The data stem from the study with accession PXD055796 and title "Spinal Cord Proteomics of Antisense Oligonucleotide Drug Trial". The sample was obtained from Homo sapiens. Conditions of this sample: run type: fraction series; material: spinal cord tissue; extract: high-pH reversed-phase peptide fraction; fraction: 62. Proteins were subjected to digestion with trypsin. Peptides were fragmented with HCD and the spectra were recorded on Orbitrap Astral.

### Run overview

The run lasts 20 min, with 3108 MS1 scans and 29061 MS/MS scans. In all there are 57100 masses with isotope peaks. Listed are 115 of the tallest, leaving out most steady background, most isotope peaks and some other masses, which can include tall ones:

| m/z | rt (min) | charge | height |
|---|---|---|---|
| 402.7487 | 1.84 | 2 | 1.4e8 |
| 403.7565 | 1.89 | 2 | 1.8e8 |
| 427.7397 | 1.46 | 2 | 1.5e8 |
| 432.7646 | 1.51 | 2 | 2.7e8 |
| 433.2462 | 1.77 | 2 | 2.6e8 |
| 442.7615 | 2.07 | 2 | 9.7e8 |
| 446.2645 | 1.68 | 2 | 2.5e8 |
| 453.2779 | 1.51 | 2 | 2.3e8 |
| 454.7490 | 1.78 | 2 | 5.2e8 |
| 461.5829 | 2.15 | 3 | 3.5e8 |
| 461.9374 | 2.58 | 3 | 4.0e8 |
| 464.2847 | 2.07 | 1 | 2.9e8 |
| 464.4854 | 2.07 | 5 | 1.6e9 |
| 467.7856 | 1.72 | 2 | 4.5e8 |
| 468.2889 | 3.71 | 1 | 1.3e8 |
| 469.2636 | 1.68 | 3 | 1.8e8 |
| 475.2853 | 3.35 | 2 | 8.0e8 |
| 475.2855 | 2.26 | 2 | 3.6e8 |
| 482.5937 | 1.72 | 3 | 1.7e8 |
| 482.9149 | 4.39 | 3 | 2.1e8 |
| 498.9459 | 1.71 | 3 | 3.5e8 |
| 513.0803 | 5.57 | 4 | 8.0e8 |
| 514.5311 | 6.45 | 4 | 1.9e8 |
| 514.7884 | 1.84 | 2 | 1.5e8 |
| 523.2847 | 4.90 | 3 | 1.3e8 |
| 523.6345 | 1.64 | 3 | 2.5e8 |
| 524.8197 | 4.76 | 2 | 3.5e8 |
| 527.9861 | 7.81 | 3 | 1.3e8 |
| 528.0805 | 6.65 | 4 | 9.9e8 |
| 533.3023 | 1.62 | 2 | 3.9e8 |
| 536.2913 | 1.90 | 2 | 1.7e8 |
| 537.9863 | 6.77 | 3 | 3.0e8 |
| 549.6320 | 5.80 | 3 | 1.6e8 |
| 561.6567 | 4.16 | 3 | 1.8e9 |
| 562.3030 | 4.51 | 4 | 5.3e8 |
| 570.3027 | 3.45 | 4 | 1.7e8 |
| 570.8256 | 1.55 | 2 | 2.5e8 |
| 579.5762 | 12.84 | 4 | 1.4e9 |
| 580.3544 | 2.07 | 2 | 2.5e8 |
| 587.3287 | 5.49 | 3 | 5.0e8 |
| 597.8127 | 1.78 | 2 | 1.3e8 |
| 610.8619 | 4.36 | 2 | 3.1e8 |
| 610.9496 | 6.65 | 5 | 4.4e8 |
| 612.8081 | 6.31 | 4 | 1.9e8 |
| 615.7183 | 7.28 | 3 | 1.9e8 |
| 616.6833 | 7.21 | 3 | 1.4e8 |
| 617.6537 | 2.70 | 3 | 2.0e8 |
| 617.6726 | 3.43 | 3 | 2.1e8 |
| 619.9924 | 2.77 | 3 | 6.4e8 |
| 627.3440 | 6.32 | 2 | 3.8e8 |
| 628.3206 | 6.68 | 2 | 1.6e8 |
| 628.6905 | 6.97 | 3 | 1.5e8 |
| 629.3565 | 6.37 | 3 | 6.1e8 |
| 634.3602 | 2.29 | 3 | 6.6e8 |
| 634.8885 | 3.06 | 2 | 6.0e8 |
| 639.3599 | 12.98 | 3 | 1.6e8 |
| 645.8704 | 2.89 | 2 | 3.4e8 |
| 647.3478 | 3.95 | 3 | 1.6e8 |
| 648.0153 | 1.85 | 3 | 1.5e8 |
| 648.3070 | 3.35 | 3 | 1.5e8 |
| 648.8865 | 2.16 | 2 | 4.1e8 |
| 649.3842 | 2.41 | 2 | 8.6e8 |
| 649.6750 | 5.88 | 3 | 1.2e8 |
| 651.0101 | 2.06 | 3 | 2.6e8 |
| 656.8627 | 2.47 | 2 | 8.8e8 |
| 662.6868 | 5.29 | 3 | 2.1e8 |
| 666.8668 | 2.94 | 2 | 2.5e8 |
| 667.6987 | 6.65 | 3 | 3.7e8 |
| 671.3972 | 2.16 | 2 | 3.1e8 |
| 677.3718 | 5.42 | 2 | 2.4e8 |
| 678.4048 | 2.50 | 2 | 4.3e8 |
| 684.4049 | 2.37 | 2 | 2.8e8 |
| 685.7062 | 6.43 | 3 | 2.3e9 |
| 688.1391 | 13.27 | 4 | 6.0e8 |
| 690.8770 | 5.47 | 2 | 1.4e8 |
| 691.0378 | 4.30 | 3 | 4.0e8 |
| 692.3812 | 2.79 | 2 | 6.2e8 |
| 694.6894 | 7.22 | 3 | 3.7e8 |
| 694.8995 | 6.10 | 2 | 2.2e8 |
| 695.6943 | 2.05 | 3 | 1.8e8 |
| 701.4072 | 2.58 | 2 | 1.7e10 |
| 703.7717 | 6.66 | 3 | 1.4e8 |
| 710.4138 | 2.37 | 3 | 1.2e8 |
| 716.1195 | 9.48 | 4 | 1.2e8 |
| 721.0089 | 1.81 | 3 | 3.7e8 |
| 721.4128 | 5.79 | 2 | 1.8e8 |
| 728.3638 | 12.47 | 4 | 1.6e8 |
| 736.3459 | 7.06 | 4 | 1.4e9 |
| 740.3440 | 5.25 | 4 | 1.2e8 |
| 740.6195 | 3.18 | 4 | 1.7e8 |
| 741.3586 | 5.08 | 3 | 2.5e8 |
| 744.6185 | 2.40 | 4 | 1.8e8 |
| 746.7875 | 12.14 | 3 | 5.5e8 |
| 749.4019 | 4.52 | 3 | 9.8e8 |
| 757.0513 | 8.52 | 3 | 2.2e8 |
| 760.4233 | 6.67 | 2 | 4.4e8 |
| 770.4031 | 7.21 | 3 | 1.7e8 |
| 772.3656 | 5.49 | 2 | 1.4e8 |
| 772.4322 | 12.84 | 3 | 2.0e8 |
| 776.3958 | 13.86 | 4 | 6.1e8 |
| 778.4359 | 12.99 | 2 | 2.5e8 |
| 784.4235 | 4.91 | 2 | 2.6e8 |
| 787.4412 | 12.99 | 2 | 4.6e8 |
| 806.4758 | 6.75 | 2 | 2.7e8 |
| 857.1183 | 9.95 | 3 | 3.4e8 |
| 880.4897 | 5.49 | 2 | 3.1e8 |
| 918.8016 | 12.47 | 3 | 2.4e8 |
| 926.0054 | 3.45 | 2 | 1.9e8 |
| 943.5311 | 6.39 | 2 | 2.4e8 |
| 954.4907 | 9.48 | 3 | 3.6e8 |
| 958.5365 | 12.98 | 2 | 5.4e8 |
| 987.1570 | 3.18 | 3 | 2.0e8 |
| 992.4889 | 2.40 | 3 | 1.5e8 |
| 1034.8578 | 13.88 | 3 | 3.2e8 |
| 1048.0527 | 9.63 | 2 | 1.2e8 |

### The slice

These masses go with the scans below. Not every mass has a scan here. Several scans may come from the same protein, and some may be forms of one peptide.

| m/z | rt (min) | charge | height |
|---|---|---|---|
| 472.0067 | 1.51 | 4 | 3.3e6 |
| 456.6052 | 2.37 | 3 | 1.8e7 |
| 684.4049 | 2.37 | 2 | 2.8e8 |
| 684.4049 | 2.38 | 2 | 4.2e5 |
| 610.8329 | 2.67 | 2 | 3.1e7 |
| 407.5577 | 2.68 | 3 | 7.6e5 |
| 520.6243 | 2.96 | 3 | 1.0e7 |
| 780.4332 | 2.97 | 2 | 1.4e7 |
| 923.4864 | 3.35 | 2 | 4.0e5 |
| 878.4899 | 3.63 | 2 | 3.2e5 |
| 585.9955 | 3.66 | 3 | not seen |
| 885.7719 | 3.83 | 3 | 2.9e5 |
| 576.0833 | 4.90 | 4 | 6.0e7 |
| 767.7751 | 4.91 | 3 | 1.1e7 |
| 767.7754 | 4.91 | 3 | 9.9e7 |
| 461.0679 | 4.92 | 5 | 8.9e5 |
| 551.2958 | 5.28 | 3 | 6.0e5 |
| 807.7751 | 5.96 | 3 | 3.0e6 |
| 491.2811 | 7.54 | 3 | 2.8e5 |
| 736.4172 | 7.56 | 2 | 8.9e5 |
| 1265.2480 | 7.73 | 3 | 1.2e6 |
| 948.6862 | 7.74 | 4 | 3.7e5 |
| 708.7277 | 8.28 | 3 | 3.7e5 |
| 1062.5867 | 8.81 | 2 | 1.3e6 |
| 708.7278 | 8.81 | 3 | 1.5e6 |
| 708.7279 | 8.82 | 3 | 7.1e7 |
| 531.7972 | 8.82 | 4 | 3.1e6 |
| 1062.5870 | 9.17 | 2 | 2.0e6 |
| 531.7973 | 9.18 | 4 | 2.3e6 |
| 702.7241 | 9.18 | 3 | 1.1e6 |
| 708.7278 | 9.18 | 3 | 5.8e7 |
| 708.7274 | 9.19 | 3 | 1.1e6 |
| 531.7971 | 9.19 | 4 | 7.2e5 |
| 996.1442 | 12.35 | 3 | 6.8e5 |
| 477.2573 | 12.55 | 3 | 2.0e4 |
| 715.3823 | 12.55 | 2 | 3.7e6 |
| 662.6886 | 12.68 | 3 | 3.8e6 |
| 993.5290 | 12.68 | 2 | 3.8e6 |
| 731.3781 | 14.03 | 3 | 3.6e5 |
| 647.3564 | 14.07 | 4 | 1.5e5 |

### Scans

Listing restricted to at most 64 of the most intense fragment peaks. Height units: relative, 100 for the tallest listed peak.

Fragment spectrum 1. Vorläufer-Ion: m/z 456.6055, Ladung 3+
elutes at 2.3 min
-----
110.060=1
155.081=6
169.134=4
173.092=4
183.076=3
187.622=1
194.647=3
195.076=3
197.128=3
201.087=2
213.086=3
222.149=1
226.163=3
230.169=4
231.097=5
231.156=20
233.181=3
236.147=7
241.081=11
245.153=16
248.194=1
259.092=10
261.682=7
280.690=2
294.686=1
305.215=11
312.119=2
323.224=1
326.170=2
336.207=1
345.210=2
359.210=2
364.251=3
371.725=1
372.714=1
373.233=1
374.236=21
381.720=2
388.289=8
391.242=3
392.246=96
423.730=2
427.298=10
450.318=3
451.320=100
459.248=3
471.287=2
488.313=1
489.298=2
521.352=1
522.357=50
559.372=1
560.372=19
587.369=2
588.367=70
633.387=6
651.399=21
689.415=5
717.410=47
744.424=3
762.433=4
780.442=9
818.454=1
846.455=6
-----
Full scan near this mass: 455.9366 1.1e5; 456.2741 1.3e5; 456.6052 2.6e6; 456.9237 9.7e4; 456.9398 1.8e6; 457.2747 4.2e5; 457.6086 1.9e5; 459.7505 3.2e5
Peptide: [+304.2071]-SPVEEAK[+304.2071], 99%
Source protein: Neurofilament medium polypeptide (NEFM, P07197)
Fragment assignments:
451.320: y1
226.163: y1^2
522.357: y2
261.682: y2^2
651.399: y3
780.442: y4
392.246: b1
489.298: b2
588.367: b3
717.410: b4
846.455: b5
633.387: y3-H2O
762.433: y4-H2O
381.720: y4-H2O^2
471.287: b2-H2O
364.251: a1
560.372: a3
689.415: a4
818.454: a5
169.134: internal PV-CO
173.092: internal EA-CO
183.076: internal EA-H2O
197.128: internal PV
201.087: internal EA
231.097: internal EE-CO
241.081: internal EE-H2O
259.092: internal EE
326.170: internal PVE
305.215: cleaved tag

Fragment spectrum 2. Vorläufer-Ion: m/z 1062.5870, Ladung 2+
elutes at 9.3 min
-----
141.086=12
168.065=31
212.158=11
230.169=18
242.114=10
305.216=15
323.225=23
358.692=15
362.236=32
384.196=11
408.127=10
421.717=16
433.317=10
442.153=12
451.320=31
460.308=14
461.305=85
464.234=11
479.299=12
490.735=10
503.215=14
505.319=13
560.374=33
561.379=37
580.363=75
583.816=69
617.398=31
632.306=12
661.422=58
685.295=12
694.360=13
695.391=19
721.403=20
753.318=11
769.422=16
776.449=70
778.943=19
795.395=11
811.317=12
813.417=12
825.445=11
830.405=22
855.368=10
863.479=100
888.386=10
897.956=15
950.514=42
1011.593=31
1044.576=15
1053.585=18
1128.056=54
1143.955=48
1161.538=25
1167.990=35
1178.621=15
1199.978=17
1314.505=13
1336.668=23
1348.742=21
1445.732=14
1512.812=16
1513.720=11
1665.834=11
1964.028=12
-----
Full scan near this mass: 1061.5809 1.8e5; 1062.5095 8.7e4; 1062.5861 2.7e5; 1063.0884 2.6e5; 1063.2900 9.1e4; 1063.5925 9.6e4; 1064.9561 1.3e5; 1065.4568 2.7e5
Peptide: [+304.2071]-GVVTN[+0.9840]GLDLSPADEK[+304.2071], 99%
Source protein: Neurofilament medium polypeptide (NEFM, P07197)
Fragment assignments:
451.320: y1
580.363: y2
695.391: y3
863.479: y5
950.514: y6
1178.621: y8
1348.742: y10
362.236: b1
461.305: b2
560.374: b3
661.422: b4
776.449: b5
1053.585: precursor-H2O^2
305.216: cleaved tag

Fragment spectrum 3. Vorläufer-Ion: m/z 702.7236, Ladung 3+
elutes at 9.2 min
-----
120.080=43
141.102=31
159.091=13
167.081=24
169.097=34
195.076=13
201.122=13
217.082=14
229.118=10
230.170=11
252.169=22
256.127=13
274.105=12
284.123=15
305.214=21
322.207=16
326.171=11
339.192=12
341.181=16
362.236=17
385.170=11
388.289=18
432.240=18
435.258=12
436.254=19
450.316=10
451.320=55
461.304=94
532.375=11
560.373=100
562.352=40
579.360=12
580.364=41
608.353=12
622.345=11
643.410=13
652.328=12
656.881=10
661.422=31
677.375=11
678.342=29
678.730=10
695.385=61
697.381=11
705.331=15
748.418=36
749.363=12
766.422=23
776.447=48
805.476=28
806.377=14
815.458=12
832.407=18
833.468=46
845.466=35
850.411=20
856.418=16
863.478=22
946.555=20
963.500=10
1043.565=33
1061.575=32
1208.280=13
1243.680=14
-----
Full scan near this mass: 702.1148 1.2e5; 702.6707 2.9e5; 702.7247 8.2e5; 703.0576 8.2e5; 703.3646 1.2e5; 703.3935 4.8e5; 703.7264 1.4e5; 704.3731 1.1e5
Against scan 2, the neutral mass is about 18.01 Da lighter. Shared peaks include that scan's b1, b2, b3, b4, y1, y2, y3 and y5.
Peptide: [+304.2071]-GVVTN[-17.0265]GLDLSPADEK[+304.2071], 75%
Source protein: Neurofilament medium polypeptide (NEFM, P07197), if the peptide is right
Fragment assignments:
451.320: y1
580.364: y2
695.385: y3
766.422: y4
863.478: y5
432.240: y5^2
362.236: b1
461.304: b2
560.373: b3
661.422: b4
815.458: b6
1043.565: b8
1243.680: b10
562.352: y2-H2O
677.375: y3-H2O
339.192: y3-H2O^2
748.418: y4-H2O
845.466: y5-H2O
643.410: b4-H2O
532.375: a3
141.102: internal PA-CO
169.097: internal PA
201.122: internal VT
229.118: internal LD
256.127: internal SPA
284.123: internal PAD
305.214: cleaved tag

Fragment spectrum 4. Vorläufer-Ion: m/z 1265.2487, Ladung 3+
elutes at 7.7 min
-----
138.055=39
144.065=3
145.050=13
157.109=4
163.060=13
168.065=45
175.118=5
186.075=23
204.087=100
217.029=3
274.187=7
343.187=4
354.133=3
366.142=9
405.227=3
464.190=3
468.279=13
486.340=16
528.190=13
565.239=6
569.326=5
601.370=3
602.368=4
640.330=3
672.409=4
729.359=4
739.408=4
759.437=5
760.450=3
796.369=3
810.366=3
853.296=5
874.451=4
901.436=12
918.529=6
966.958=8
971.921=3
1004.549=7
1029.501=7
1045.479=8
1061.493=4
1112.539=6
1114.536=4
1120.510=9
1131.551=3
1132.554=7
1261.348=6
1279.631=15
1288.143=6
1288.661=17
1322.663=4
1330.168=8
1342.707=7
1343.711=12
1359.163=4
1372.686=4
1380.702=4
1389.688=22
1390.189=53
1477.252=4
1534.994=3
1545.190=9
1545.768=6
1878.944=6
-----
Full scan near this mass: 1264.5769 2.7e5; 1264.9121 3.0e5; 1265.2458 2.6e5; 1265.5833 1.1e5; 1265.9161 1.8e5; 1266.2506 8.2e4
Peptide: [+304.2071]-YTC[+57.0215]TAQTIVDN[+1216.4229]SSASADLVVR via the M+2 peak, 90%
Source protein: Contactin-1 (CNTN1, Q12860)
Fragment assignments:
175.118: y1
274.187: y2
486.340: y4
601.370: y5
672.409: y6
759.437: y7
1004.549: y10
468.279: b1
569.326: b2
729.359: b3
901.436: b5
1029.501: b6
1342.707: b9
157.109: y1-H2O
1112.539: b7-H2O
138.055: ox HexNAc fragment
144.065: ox HexNAc fragment
168.065: ox HexNAc-2H2O
186.075: ox HexNAc-H2O
204.087: ox HexNAc
366.142: ox HexHexNAc
528.190: ox Hex2HexNAc
1288.143: Y0^2
1389.688: Y1^2
602.368: y5 isotope
1343.711: b9 isotope
1390.189: Y1^2 isotope

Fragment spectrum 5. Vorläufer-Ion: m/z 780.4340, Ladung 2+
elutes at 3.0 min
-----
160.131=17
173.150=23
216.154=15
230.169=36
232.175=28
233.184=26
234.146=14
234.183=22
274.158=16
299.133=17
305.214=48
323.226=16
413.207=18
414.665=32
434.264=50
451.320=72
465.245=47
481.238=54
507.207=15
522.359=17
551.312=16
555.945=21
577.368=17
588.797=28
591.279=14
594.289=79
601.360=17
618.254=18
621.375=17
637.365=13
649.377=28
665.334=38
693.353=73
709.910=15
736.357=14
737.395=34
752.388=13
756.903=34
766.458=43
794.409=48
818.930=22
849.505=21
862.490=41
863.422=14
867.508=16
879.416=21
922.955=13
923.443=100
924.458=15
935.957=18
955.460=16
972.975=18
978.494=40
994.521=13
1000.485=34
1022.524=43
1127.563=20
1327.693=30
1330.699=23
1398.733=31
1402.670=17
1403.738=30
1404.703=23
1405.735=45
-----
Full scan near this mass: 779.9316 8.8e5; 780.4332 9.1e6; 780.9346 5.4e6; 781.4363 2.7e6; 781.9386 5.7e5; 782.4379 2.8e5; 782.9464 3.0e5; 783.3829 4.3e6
Peptide: [+304.2071]-C[+57.0215]EVTEVSK[+304.2071], 99%
Source protein: Activator of 90 kDa heat shock protein ATPase homolog 1 (AHSA1, O95433)
Fragment assignments:
451.320: y1
766.458: y4
867.508: y5
434.264: y5^2
465.245: b1
594.289: b2
693.353: b3
794.409: b4
923.443: b5
1022.524: b6
849.505: y5-H2O
994.521: a6
305.214: cleaved tag

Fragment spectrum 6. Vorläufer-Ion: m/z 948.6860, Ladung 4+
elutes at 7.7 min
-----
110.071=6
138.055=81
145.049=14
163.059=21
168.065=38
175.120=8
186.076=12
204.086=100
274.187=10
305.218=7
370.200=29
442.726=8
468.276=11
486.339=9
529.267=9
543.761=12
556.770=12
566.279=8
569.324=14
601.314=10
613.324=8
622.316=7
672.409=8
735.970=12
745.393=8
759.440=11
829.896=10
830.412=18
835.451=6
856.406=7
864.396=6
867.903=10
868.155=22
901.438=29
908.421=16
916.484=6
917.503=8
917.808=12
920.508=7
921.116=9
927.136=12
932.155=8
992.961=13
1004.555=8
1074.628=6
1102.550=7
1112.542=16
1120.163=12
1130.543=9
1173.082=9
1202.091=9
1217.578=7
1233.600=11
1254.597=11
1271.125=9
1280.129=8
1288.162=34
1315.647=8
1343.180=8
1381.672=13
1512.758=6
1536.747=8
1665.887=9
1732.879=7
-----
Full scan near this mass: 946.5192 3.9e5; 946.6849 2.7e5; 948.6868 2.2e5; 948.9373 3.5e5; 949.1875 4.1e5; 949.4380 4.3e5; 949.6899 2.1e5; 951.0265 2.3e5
Peptide: no peptide assigned

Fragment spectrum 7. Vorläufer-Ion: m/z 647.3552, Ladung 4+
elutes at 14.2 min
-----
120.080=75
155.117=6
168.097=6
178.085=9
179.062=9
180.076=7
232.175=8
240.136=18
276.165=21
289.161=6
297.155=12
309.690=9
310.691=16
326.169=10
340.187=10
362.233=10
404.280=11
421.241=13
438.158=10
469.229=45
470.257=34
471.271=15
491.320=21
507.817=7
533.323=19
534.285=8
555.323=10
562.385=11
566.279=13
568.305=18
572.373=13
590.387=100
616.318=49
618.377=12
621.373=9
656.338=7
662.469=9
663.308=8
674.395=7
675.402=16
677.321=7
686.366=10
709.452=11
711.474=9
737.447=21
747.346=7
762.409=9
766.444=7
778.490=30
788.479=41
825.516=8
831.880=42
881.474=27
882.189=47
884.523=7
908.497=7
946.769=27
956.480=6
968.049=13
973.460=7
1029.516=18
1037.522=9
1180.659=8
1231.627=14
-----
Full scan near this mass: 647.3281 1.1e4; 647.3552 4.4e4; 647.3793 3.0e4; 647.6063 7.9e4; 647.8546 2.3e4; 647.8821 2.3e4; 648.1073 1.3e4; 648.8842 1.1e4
Peptide: [+304.2071]-AELGIPLEEVPPEEINYLTR, 90%
Source protein: Isopentenyl-diphosphate Delta-isomerase 1 (IDI1, Q13907)
Fragment assignments:
276.165: y2
1037.522: y8
1231.627: y10
616.318: y10^2
618.377: b3
675.402: b4
788.479: b5
762.409: y6-NH3
590.387: a3
326.169: internal EVP
340.187: internal PLE
469.229: internal PLEE
566.279: internal PPEEI

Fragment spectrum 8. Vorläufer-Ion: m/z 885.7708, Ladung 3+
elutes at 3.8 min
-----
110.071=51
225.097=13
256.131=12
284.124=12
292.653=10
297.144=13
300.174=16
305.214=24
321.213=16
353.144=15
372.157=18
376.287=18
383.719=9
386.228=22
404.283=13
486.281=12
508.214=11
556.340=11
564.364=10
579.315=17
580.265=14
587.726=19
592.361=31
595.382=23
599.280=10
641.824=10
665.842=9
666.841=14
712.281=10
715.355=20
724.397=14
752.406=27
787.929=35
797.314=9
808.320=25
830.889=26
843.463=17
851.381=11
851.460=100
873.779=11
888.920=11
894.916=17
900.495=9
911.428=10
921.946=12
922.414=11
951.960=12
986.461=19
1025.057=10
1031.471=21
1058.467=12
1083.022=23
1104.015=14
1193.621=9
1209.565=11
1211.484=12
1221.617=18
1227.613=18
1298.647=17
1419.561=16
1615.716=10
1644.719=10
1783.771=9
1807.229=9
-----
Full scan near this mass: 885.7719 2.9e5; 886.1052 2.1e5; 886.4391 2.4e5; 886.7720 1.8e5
Peptide: [+304.2071]-VSTC[+57.0215]VPGESHANDLEC[+57.0215]SGK[+304.2071], 90%
Source protein: Delta and Notch-like epidermal growth factor-related receptor (DNER, Q8NFT8)
Fragment assignments:
595.382: y3
404.283: b1
592.361: b3
752.406: b4
851.460: b5
1221.617: b9
715.355: b11^2
1209.565: y8-NH3
376.287: a1
564.364: a3
724.397: a4
1193.621: a9
284.124: internal PGE
508.214: internal PGESH
110.071: imm H
305.214: cleaved tag

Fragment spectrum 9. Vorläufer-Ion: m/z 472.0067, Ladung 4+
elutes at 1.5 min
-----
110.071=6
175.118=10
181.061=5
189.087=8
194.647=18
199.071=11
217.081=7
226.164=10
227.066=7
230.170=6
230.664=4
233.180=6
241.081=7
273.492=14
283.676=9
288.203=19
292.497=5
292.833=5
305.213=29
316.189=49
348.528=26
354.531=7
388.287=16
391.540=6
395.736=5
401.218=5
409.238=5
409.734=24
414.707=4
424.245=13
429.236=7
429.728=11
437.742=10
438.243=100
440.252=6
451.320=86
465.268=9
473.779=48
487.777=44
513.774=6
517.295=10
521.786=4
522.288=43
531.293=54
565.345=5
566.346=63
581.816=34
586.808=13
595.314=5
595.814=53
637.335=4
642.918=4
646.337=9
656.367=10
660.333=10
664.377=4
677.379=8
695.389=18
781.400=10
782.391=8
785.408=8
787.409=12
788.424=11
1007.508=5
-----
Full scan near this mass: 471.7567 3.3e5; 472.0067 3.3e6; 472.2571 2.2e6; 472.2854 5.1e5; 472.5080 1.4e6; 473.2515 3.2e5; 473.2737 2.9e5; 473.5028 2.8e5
Peptide: [+304.2071]-RYGHGVSEEDK[+304.2071], 99%
Source protein: Contactin-1 (CNTN1, Q12860)
Fragment assignments:
451.320: y1
226.164: y1^2
566.346: y2
283.676: y2^2
695.389: y3
409.734: b4^2
273.492: b4^3
438.243: b5^2
292.497: b5^3
487.777: b6^2
531.293: b7^2
354.531: b7^3
595.814: b8^2
660.333: b9^2
677.379: y3-H2O
664.377: b3-NH3
401.218: b4-NH3^2
429.236: b5-H2O^2
429.728: b5-NH3^2
522.288: b7-H2O^2
586.808: b8-H2O^2
189.087: internal SE-CO
199.071: internal SE-H2O
217.081: internal SE
110.071: imm H
305.213: cleaved tag

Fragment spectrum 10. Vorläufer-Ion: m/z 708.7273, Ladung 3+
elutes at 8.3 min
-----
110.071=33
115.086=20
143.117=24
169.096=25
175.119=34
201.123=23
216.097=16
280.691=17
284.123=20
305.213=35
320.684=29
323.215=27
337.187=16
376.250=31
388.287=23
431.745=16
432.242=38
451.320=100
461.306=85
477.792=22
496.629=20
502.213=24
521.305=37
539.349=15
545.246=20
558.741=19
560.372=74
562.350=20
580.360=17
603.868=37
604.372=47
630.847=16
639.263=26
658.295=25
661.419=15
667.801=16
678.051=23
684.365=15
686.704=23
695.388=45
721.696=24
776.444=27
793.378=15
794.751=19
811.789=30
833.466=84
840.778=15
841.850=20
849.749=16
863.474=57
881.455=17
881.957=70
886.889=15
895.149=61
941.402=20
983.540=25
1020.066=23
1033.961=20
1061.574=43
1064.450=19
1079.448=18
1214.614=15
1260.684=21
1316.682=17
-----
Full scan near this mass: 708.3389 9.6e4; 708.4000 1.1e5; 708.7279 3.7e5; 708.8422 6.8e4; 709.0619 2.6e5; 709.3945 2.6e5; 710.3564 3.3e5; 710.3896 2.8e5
The same neutral mass as scan 2, in a different charge state. Recurring here: that scan's b2, b3, b4, b5, y1, y2, y3 and y5.
Peptide: [+304.2071]-GVVTN[+0.9840]GLDLSPADEK[+304.2071], 99%
Source protein: Neurofilament medium polypeptide (NEFM, P07197)
Fragment assignments:
451.320: y1
580.360: y2
695.388: y3
863.474: y5
432.242: y5^2
461.306: b2
560.372: b3
661.419: b4
776.444: b5
833.466: b6
1061.574: b8
562.350: y2-H2O
284.123: internal PAD
305.213: cleaved tag

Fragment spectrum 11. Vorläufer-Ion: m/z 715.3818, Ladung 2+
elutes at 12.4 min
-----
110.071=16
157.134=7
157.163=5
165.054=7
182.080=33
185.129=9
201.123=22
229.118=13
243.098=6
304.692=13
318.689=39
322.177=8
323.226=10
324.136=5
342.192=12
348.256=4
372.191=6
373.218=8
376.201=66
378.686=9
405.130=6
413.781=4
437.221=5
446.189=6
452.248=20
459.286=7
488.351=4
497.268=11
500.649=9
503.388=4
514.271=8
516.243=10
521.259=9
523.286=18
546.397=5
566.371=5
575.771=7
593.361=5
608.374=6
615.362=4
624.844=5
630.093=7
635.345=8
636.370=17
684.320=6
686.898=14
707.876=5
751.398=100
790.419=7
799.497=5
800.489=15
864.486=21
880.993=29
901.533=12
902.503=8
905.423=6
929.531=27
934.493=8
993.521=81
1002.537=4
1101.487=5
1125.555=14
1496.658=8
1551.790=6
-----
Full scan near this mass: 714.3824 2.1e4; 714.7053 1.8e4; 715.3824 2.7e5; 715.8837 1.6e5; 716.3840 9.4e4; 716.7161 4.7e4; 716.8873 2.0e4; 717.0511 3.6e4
Peptide: [+304.2071]-M[+15.9949]ALDIEIAAY, 99%
Source protein: Neurofilament medium polypeptide (NEFM, P07197) (or a close relative)
Fragment assignments:
182.080: y1
452.248: b1
523.286: b2
636.370: b3
751.398: b4
864.486: b5
993.521: b6
459.286: b2-CH4SO
608.374: a3

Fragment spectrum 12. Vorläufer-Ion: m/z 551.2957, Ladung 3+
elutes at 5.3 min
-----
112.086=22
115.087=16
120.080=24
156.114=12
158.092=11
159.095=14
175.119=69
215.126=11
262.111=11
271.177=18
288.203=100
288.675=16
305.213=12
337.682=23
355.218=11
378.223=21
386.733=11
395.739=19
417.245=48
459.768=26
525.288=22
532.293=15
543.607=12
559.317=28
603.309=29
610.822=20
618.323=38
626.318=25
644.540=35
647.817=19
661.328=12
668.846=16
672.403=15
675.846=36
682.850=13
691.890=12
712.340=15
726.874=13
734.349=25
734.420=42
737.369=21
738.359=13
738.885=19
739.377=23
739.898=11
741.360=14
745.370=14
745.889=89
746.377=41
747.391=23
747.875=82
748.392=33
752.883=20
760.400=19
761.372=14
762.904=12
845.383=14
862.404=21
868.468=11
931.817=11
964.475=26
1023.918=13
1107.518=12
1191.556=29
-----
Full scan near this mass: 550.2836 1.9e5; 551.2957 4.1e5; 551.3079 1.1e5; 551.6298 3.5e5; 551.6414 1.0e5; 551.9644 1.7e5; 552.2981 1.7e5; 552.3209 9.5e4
Peptide: [+304.2071]-RDLTQMADELR, 99%
Source protein: N-alpha-acetyltransferase 10 (NAA10, P41227)
Fragment assignments:
175.119: y1
288.203: y2
417.245: y3
603.309: y5
734.349: y6
862.404: y7
1191.556: y10
288.675: b2^2
395.739: b4^2
459.768: b5^2
525.288: b6^2
618.323: b8^2
682.850: b9^2
739.377: b10^2
158.092: y1-NH3
271.177: y2-NH3
845.383: y7-NH3
559.317: b2-NH3
672.403: b3-NH3
386.733: b4-H2O^2
112.086: imm R-NH3
305.213: cleaved tag

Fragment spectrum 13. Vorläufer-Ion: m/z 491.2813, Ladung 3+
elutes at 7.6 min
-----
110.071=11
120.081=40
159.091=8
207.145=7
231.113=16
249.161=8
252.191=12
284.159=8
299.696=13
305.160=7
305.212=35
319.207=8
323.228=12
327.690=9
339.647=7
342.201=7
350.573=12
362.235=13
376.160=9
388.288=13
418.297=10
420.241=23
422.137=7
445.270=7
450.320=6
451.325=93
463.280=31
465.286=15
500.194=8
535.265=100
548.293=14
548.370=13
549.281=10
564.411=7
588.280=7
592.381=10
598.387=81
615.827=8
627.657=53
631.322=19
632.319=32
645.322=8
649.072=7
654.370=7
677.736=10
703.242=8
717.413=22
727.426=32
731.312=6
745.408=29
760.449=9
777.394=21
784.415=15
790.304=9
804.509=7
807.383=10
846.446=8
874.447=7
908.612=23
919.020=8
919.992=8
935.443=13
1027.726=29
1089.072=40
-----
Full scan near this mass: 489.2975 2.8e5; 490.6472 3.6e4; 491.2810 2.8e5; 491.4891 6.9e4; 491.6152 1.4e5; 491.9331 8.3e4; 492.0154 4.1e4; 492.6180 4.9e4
Peptide: [+304.2071]-DDPLEFK[+304.2071], 99%
Source protein: Integrin alpha-V (ITGAV, P06756)
Fragment assignments:
451.325: y1
598.387: y2
299.696: y2^2
727.426: y3
420.241: b1
535.265: b2
632.319: b3
745.408: b4
874.447: b5
717.413: a4
846.446: a5
120.081: imm F
305.212: cleaved tag

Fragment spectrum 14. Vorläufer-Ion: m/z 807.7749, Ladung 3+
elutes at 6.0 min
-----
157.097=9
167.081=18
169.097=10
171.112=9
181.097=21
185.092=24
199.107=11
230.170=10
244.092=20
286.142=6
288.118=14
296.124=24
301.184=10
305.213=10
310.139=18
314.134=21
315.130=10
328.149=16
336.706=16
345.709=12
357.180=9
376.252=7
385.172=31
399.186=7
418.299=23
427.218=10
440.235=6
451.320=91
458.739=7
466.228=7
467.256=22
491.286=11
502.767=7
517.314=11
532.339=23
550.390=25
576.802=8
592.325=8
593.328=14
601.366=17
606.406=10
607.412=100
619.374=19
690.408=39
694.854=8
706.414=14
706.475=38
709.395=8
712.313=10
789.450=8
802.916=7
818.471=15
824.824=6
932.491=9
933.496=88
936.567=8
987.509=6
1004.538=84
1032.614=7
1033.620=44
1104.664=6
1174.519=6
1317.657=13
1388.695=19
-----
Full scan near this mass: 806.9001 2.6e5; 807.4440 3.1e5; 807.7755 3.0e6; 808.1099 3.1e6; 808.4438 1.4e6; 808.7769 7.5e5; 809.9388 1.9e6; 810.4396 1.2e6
Peptide: [+304.2071]-INSAQDAPSEAPTEVGVK[+304.2071], 99%
Source protein: Contactin-1 (CNTN1, Q12860)
Fragment assignments:
451.320: y1
550.390: y2
607.412: y3
706.475: y4
936.567: y6
1033.620: y7
517.314: y7^2
1104.664: y8
709.395: y11^2
418.299: b1
532.339: b2
619.374: b3
690.408: b4
818.471: b5
933.496: b6
1004.538: b7
1317.657: b10
1388.695: b11
601.366: b3-H2O
987.509: b7-NH3
157.097: internal VG
167.081: internal PS-H2O
169.097: internal AP
171.112: internal PT-CO
181.097: internal PT-H2O
185.092: internal PS
199.107: internal PT
244.092: internal QD
286.142: internal EVG
288.118: internal SEA
296.124: internal PSE-H2O
310.139: internal PTE-H2O
314.134: internal PSE
315.130: internal AQD
328.149: internal PTE
385.172: internal APSE
399.186: internal EAPT
427.218: internal PTEV
305.213: cleaved tag

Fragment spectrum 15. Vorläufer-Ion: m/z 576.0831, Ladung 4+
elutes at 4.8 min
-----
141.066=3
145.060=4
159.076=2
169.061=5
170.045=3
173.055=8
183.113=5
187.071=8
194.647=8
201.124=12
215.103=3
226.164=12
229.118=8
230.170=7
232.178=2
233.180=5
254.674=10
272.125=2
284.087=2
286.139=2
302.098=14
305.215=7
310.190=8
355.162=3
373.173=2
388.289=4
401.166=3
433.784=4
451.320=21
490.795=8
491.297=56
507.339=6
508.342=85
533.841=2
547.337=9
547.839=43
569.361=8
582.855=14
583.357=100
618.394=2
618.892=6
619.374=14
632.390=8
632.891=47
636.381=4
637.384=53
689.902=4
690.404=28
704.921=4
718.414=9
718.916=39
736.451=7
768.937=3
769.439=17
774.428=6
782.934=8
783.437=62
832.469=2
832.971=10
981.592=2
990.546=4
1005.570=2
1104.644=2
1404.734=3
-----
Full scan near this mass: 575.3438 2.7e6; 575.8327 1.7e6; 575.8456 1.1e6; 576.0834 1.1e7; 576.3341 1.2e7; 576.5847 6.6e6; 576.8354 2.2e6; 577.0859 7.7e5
Peptide: [+304.2071]-K[+304.2071]EDIAVN[+0.9840]GEVEGK[+304.2071], 99%
Source protein: Neurofilament medium polypeptide (NEFM, P07197)
Fragment assignments:
451.320: y1
226.164: y1^2
508.342: y2
254.674: y2^2
637.384: y3
736.451: y4
433.784: b2^2
981.592: b3
491.297: b3^2
547.839: b4^2
583.357: b5^2
632.891: b6^2
690.404: b7^2
718.916: b8^2
783.437: b9^2
832.971: b10^2
619.374: y3-H2O
310.190: y3-H2O^2
774.428: b9-H2O^2
145.060: internal N[+0.9840]G-CO
159.076: internal GE-CO
169.061: internal GE-H2O
173.055: internal N[+0.9840]G
187.071: internal GE
201.124: internal DI-CO
215.103: internal VN[+0.9840]
229.118: internal DI
272.125: internal VN[+0.9840]G
284.087: internal N[+0.9840]GE-H2O
286.139: internal AVN[+0.9840]
302.098: internal N[+0.9840]GE
401.166: internal VN[+0.9840]GE
305.215: cleaved tag

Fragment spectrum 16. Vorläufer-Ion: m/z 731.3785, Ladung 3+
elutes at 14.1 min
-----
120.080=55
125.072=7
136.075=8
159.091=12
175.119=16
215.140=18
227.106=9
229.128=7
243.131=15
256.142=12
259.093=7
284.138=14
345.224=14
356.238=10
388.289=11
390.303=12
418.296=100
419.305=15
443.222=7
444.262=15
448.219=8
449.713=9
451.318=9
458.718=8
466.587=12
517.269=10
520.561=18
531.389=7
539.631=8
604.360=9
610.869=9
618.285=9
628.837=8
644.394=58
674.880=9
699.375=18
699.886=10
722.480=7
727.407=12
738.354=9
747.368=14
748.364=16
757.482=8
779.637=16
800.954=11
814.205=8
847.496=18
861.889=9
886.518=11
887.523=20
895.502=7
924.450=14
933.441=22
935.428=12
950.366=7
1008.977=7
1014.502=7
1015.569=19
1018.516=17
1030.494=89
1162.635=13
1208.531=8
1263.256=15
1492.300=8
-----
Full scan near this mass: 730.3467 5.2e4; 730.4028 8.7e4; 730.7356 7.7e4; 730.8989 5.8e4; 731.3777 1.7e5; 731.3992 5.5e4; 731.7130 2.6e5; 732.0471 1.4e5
Peptide: [+304.2071]-LPELEEFPWTEGDVAR, 99%
Source protein: Ankyrin repeat and BTB/POZ domain-containing protein 2 (ABTB2, Q8N961)
Fragment assignments:
175.119: y1
345.224: y3
517.269: y5
747.368: y7
933.441: y8
1030.494: y9
418.296: b1
644.394: b3
757.482: b4
886.518: b5
1015.569: b6
1162.635: b7
229.128: y2-NH3
443.222: y4-NH3
458.718: y8-NH3^2
390.303: a1
256.142: internal PW-CO
259.093: internal EE
284.138: internal PW
120.080: imm F
159.091: imm W

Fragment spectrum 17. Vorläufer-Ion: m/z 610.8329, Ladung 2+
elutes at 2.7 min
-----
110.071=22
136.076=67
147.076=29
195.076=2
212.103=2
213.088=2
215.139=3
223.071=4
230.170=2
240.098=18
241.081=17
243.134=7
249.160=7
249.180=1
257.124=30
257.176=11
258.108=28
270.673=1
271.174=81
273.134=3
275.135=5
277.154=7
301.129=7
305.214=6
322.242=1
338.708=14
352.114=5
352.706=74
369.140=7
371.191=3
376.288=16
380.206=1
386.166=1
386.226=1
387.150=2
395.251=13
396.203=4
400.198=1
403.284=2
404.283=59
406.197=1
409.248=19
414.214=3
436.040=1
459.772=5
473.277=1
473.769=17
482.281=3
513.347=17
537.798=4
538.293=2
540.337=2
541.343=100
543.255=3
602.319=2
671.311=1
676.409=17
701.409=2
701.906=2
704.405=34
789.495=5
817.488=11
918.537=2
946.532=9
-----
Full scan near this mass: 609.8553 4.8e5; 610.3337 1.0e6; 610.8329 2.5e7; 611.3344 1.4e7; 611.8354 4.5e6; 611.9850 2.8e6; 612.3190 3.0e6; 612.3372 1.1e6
Peptide: [+304.2071]-VHYLEQQ, 98%
Source protein: Neurofilament medium polypeptide (NEFM, P07197)
Fragment assignments:
147.076: y1
275.135: y2
404.283: b1
541.343: b2
704.405: b3
817.488: b4
409.248: b4^2
946.532: b5
473.769: b5^2
537.798: b6^2
257.124: y2-H2O
258.108: y2-NH3
386.166: y3-H2O
387.150: y3-NH3
376.288: a1
513.347: a2
676.409: a3
789.495: a4
918.537: a5
602.319: precursor-NH3^2
215.139: internal LE-CO
243.134: internal LE
249.160: internal YL-CO
273.134: internal HY-CO
277.154: internal YL
301.129: internal HY
371.191: internal LEQ
406.197: internal YLE
414.214: internal HYL
543.255: internal HYLE
110.071: imm H
136.076: imm Y
305.214: cleaved tag

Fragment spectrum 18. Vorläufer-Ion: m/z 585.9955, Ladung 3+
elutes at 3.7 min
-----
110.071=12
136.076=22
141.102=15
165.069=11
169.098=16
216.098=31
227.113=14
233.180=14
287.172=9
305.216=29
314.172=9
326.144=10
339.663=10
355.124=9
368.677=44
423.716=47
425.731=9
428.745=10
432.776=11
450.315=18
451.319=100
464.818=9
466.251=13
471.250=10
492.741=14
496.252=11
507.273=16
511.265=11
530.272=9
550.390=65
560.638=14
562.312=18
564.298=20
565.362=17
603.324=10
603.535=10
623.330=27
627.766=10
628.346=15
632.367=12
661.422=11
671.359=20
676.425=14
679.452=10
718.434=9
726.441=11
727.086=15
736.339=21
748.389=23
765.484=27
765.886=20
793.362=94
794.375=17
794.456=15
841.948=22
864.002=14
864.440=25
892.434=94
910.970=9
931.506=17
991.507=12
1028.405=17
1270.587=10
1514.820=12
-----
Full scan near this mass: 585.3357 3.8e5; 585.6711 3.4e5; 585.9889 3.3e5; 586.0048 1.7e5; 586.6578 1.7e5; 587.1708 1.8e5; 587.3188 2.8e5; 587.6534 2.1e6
Peptide: [+304.2071]-SDGGDGVVSQVK[+304.2071], 99%
Source protein: Contactin-1 (CNTN1, Q12860)
Fragment assignments:
451.319: y1
550.390: y2
765.484: y4
432.776: y5^2
507.273: b2
564.298: b3
736.339: b5
793.362: b6
892.434: b7
991.507: b8
661.422: y3-NH3
864.440: a7
305.216: cleaved tag

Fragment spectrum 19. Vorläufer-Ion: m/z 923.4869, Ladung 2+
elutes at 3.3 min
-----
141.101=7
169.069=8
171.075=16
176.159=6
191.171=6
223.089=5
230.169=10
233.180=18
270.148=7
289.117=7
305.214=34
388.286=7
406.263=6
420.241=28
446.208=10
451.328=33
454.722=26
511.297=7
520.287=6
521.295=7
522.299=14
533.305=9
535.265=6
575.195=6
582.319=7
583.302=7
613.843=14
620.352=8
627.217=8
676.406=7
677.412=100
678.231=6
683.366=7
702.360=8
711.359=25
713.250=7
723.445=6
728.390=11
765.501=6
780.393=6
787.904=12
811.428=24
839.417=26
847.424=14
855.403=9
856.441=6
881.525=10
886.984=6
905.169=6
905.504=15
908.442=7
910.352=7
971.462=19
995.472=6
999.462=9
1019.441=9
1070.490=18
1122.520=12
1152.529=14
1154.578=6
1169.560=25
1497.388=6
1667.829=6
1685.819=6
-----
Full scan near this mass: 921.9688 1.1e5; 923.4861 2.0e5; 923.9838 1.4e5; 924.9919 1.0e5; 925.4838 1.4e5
Peptide: [+304.2071]-DYQQC[+57.0215]AVPEK[+304.2071], 99%
Source protein: AMSH-like protease (STAMBPL1, Q96FJ0)
Fragment assignments:
451.328: y1
677.412: y3
420.241: b1
583.302: b2
711.359: b3
839.417: b4
999.462: b5
1070.490: b6
1169.560: b7
1152.529: b7-NH3
683.366: a3
811.428: a4
971.462: a5
305.214: cleaved tag

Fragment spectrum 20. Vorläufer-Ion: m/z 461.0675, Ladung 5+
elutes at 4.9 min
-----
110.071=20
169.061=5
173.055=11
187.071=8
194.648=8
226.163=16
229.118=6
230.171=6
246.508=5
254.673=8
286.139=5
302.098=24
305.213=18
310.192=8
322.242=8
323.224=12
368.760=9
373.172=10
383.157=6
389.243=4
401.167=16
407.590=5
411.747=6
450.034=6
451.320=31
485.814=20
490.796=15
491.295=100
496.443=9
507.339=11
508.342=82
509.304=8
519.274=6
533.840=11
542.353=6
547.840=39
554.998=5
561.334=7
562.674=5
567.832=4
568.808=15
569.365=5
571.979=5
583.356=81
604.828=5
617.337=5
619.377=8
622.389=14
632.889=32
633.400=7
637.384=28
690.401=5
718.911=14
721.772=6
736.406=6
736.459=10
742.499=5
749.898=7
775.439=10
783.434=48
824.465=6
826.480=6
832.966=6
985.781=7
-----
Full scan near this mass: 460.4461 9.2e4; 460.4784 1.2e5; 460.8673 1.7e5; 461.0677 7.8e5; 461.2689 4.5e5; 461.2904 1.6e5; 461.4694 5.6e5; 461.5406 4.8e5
Same neutral mass as scan 15, in a different charge state and at about the same time. Recurring here: that scan's b9^2, b10^2, y1, y1^2, y2, y2^2, y3 and y4.
Peptide: [+304.2071]-K[+304.2071]EDIAVN[+0.9840]GEVEGK[+304.2071], 98%
Source protein: Neurofilament medium polypeptide (NEFM, P07197)
Fragment assignments:
451.320: y1
226.163: y1^2
508.342: y2
254.673: y2^2
637.384: y3
736.459: y4
519.274: y7^2
568.808: y8^2
491.295: b3^2
547.840: b4^2
583.356: b5^2
632.889: b6^2
690.401: b7^2
718.911: b8^2
783.434: b9^2
832.966: b10^2
619.377: y3-H2O
310.192: y3-H2O^2
824.465: b10-NH3^2
169.061: internal GE-H2O
173.055: internal N[+0.9840]G
187.071: internal GE
229.118: internal DI
286.139: internal AVN[+0.9840]
302.098: internal N[+0.9840]GE
401.167: internal VN[+0.9840]GE
305.213: cleaved tag

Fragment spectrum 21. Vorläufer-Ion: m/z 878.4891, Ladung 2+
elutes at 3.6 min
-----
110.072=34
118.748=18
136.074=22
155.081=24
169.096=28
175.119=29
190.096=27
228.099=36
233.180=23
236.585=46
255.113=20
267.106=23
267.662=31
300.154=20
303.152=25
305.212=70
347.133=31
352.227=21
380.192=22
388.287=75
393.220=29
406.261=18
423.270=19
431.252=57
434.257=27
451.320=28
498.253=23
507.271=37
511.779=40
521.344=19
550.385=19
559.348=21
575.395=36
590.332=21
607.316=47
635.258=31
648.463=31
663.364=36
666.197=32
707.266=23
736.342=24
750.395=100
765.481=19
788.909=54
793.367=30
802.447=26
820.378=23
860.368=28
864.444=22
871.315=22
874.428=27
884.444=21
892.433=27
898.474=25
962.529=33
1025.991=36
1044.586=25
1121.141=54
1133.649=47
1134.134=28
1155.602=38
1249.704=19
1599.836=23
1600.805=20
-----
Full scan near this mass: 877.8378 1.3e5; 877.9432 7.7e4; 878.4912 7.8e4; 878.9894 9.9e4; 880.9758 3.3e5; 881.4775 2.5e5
The same neutral mass as scan 18, at another charge and at about the same time. Shared peaks include that scan's b2, b5, b6, b7, y1, y2 and y4.
Peptide: [+304.2071]-SDGGDGVVSQVK[+304.2071], 85%
Source protein: Contactin-1 (CNTN1, Q12860)
Fragment assignments:
451.320: y1
550.385: y2
765.481: y4
1249.704: y10
507.271: b2
736.342: b5
793.367: b6
892.433: b7
874.428: b7-H2O
864.444: a7
305.212: cleaved tag

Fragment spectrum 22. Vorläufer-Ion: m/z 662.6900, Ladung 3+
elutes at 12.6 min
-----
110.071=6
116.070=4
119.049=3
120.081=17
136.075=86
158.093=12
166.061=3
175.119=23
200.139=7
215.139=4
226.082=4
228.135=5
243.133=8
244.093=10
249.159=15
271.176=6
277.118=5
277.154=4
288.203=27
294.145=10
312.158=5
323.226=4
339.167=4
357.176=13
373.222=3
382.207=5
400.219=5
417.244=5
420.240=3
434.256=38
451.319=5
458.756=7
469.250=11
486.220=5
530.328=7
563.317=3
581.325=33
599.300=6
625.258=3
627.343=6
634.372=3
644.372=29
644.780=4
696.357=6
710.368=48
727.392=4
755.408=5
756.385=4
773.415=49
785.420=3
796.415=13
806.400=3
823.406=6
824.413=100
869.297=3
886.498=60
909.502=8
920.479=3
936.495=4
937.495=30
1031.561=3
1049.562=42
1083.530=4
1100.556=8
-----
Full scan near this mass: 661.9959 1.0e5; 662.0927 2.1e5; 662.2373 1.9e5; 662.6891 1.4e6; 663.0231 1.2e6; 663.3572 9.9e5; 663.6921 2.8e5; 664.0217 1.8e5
Peptide: [+304.2071]-EFENLYIENLELR, 99%
Source protein: WD repeat-containing protein 37 (WDR37, Q9Y2I8)
Fragment assignments:
175.119: y1
288.203: y2
417.244: y3
530.328: y4
644.372: y5
773.415: y6
886.498: y7
1049.562: y8
469.250: y11^3
434.256: b1
581.325: b2
710.368: b3
824.413: b4
937.495: b5
1100.556: b6
158.093: y1-NH3
271.176: y2-NH3
400.219: y3-NH3
627.343: y5-NH3
755.408: y6-H2O
756.385: y6-NH3
563.317: b2-H2O
806.400: b4-H2O
1083.530: b6-NH3
796.415: a4
909.502: a5
200.139: internal NL-CO
215.139: internal IE-CO
226.082: internal EN-H2O
228.135: internal NL
243.133: internal IE
244.093: internal EN
249.159: internal LY-CO
277.118: internal FE
277.154: internal LY
339.167: internal ENL-H2O
357.176: internal ENL
486.220: internal ENLE
120.081: imm F
136.075: imm Y

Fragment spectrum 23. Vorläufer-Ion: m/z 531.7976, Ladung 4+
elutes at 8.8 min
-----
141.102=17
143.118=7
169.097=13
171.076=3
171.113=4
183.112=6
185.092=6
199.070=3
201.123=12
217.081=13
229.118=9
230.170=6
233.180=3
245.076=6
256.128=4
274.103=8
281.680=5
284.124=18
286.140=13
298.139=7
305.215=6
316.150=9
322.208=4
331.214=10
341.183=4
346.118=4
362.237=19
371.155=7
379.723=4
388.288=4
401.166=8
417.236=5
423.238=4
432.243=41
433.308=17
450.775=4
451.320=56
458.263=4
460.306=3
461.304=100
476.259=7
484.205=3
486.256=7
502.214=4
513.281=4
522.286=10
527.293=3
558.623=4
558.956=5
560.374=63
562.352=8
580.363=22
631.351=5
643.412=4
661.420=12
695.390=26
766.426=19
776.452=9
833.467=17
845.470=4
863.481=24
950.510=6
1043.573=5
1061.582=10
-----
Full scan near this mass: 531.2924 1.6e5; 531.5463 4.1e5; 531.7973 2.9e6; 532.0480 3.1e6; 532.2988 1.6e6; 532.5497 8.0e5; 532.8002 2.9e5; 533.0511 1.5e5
Same neutral mass as scan 10, at another charge. Recurring here: that scan's b5, b6, b8, y1, y2, y3, y5 and y5^2.
Peptide: [+304.2071]-GVVTN[+0.9840]GLDLSPADEK[+304.2071], 99%
Source protein: Neurofilament medium polypeptide (NEFM, P07197)
Fragment assignments:
451.320: y1
580.363: y2
695.390: y3
766.426: y4
863.481: y5
432.243: y5^2
950.510: y6
362.237: b1
461.304: b2
560.374: b3
661.420: b4
776.452: b5
833.467: b6
1061.582: b8
562.352: y2-H2O
281.680: y2-H2O^2
845.470: y5-H2O
423.238: y5-H2O^2
643.412: b4-H2O
1043.573: b8-H2O
433.308: a2
527.293: precursor-H2O^4
141.102: internal PA-CO
143.118: internal GL-CO
169.097: internal PA
171.113: internal GL
183.112: internal VT-H2O
185.092: internal SP
199.070: internal TN[+0.9840]-H2O
201.123: internal VT
217.081: internal TN[+0.9840]
229.118: internal LD
245.076: internal DE
256.128: internal SPA
274.103: internal TN[+0.9840]G
284.124: internal PAD
286.140: internal N[+0.9840]GL
298.139: internal VTN[+0.9840]-H2O
316.150: internal VTN[+0.9840]
371.155: internal SPAD
401.166: internal N[+0.9840]GLD
305.215: cleaved tag

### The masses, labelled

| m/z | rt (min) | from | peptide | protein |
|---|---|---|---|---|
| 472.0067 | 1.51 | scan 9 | [+304.2071]-RYGHGVSEEDK[+304.2071] | CNTN1 |
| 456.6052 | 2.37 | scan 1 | [+304.2071]-SPVEEAK[+304.2071] | NEFM |
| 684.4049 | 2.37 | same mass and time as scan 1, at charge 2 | [+304.2071]-SPVEEAK[+304.2071] | NEFM |
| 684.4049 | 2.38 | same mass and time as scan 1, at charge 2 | [+304.2071]-SPVEEAK[+304.2071] | NEFM |
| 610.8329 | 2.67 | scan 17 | [+304.2071]-VHYLEQQ | NEFM |
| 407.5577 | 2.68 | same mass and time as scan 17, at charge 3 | [+304.2071]-VHYLEQQ | NEFM |
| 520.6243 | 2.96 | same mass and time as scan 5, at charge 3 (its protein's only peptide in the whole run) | [+304.2071]-C[+57.0215]EVTEVSK[+304.2071] | AHSA1 (rests on one peptide) |
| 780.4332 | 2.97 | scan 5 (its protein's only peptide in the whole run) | [+304.2071]-C[+57.0215]EVTEVSK[+304.2071] | AHSA1 (rests on one peptide) |
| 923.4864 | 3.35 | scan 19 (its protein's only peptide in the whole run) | [+304.2071]-DYQQC[+57.0215]AVPEK[+304.2071] | STAMBPL1 (rests on one peptide) |
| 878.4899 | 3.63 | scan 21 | [+304.2071]-SDGGDGVVSQVK[+304.2071] | CNTN1 |
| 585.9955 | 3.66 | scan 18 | [+304.2071]-SDGGDGVVSQVK[+304.2071] | CNTN1 |
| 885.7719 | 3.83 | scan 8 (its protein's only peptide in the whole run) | [+304.2071]-VSTC[+57.0215]VPGESHANDLEC[+57.0215]SGK[+304.2071] | DNER (rests on one peptide) |
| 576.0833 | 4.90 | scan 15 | [+304.2071]-K[+304.2071]EDIAVN[+0.9840]GEVEGK[+304.2071] | NEFM |
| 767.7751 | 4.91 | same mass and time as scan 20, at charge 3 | [+304.2071]-K[+304.2071]EDIAVN[+0.9840]GEVEGK[+304.2071] | NEFM |
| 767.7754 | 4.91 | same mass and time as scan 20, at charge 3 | [+304.2071]-K[+304.2071]EDIAVN[+0.9840]GEVEGK[+304.2071] | NEFM |
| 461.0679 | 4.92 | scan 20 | [+304.2071]-K[+304.2071]EDIAVN[+0.9840]GEVEGK[+304.2071] | NEFM |
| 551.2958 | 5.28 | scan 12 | [+304.2071]-RDLTQMADELR | NAA10 |
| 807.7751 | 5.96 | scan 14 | [+304.2071]-INSAQDAPSEAPTEVGVK[+304.2071] | CNTN1 |
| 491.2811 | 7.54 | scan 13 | [+304.2071]-DDPLEFK[+304.2071] | ITGAV |
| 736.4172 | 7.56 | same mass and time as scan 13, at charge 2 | [+304.2071]-DDPLEFK[+304.2071] | ITGAV |
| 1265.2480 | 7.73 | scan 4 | [+304.2071]-YTC[+57.0215]TAQTIVDN[+1216.4229]SSASADLVVR via the M+2 peak | CNTN1 |
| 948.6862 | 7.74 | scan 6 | unassigned | - |
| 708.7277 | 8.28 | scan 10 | [+304.2071]-GVVTN[+0.9840]GLDLSPADEK[+304.2071] | NEFM |
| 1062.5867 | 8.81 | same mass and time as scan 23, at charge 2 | [+304.2071]-GVVTN[+0.9840]GLDLSPADEK[+304.2071] | NEFM |
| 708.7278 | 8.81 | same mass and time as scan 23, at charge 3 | [+304.2071]-GVVTN[+0.9840]GLDLSPADEK[+304.2071] | NEFM |
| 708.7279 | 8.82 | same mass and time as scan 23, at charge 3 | [+304.2071]-GVVTN[+0.9840]GLDLSPADEK[+304.2071] | NEFM |
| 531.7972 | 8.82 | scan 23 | [+304.2071]-GVVTN[+0.9840]GLDLSPADEK[+304.2071] | NEFM |
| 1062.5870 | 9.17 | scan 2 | [+304.2071]-GVVTN[+0.9840]GLDLSPADEK[+304.2071] | NEFM |
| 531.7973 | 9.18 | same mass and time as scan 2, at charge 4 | [+304.2071]-GVVTN[+0.9840]GLDLSPADEK[+304.2071] | NEFM |
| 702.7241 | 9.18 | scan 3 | [+304.2071]-GVVTN[-17.0265]GLDLSPADEK[+304.2071] (uncertain) | NEFM, if the peptide is right |
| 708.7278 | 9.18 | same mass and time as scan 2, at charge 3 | [+304.2071]-GVVTN[+0.9840]GLDLSPADEK[+304.2071] | NEFM |
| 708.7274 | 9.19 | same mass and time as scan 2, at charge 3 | [+304.2071]-GVVTN[+0.9840]GLDLSPADEK[+304.2071] | NEFM |
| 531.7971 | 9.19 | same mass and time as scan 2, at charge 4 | [+304.2071]-GVVTN[+0.9840]GLDLSPADEK[+304.2071] | NEFM |
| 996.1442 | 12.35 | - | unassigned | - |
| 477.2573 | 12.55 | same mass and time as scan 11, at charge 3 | [+304.2071]-M[+15.9949]ALDIEIAAY | NEFM (or a close relative) |
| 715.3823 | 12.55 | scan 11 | [+304.2071]-M[+15.9949]ALDIEIAAY | NEFM (or a close relative) |
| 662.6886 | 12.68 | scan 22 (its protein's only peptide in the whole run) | [+304.2071]-EFENLYIENLELR | WDR37 (rests on one peptide) |
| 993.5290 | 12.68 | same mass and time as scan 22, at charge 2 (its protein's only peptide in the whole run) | [+304.2071]-EFENLYIENLELR | WDR37 (rests on one peptide) |
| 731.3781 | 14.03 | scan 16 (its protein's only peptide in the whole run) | [+304.2071]-LPELEEFPWTEGDVAR | ABTB2 (rests on one peptide) |
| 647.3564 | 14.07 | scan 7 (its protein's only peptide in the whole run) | [+304.2071]-AELGIPLEEVPPEEINYLTR | IDI1 (rests on one peptide) |

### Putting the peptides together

- Scans 1, 2, 10, 11, 15, 17, 20 and 23: 5 peptides of Neurofilament medium polypeptide (NEFM, P07197). These scans cover residues 119-125, 392-401, 685-691, 797-809 and 828-842 of its 916 residues. 1 of the peptides could also come from a close relative. Scan 3 may belong here too.
- Scans 4, 9, 14, 18 and 21: 4 peptides of Contactin-1 (CNTN1, Q12860). These scans cover residues 27-37, 581-601, 801-818 and 980-991 of its 1018 residues.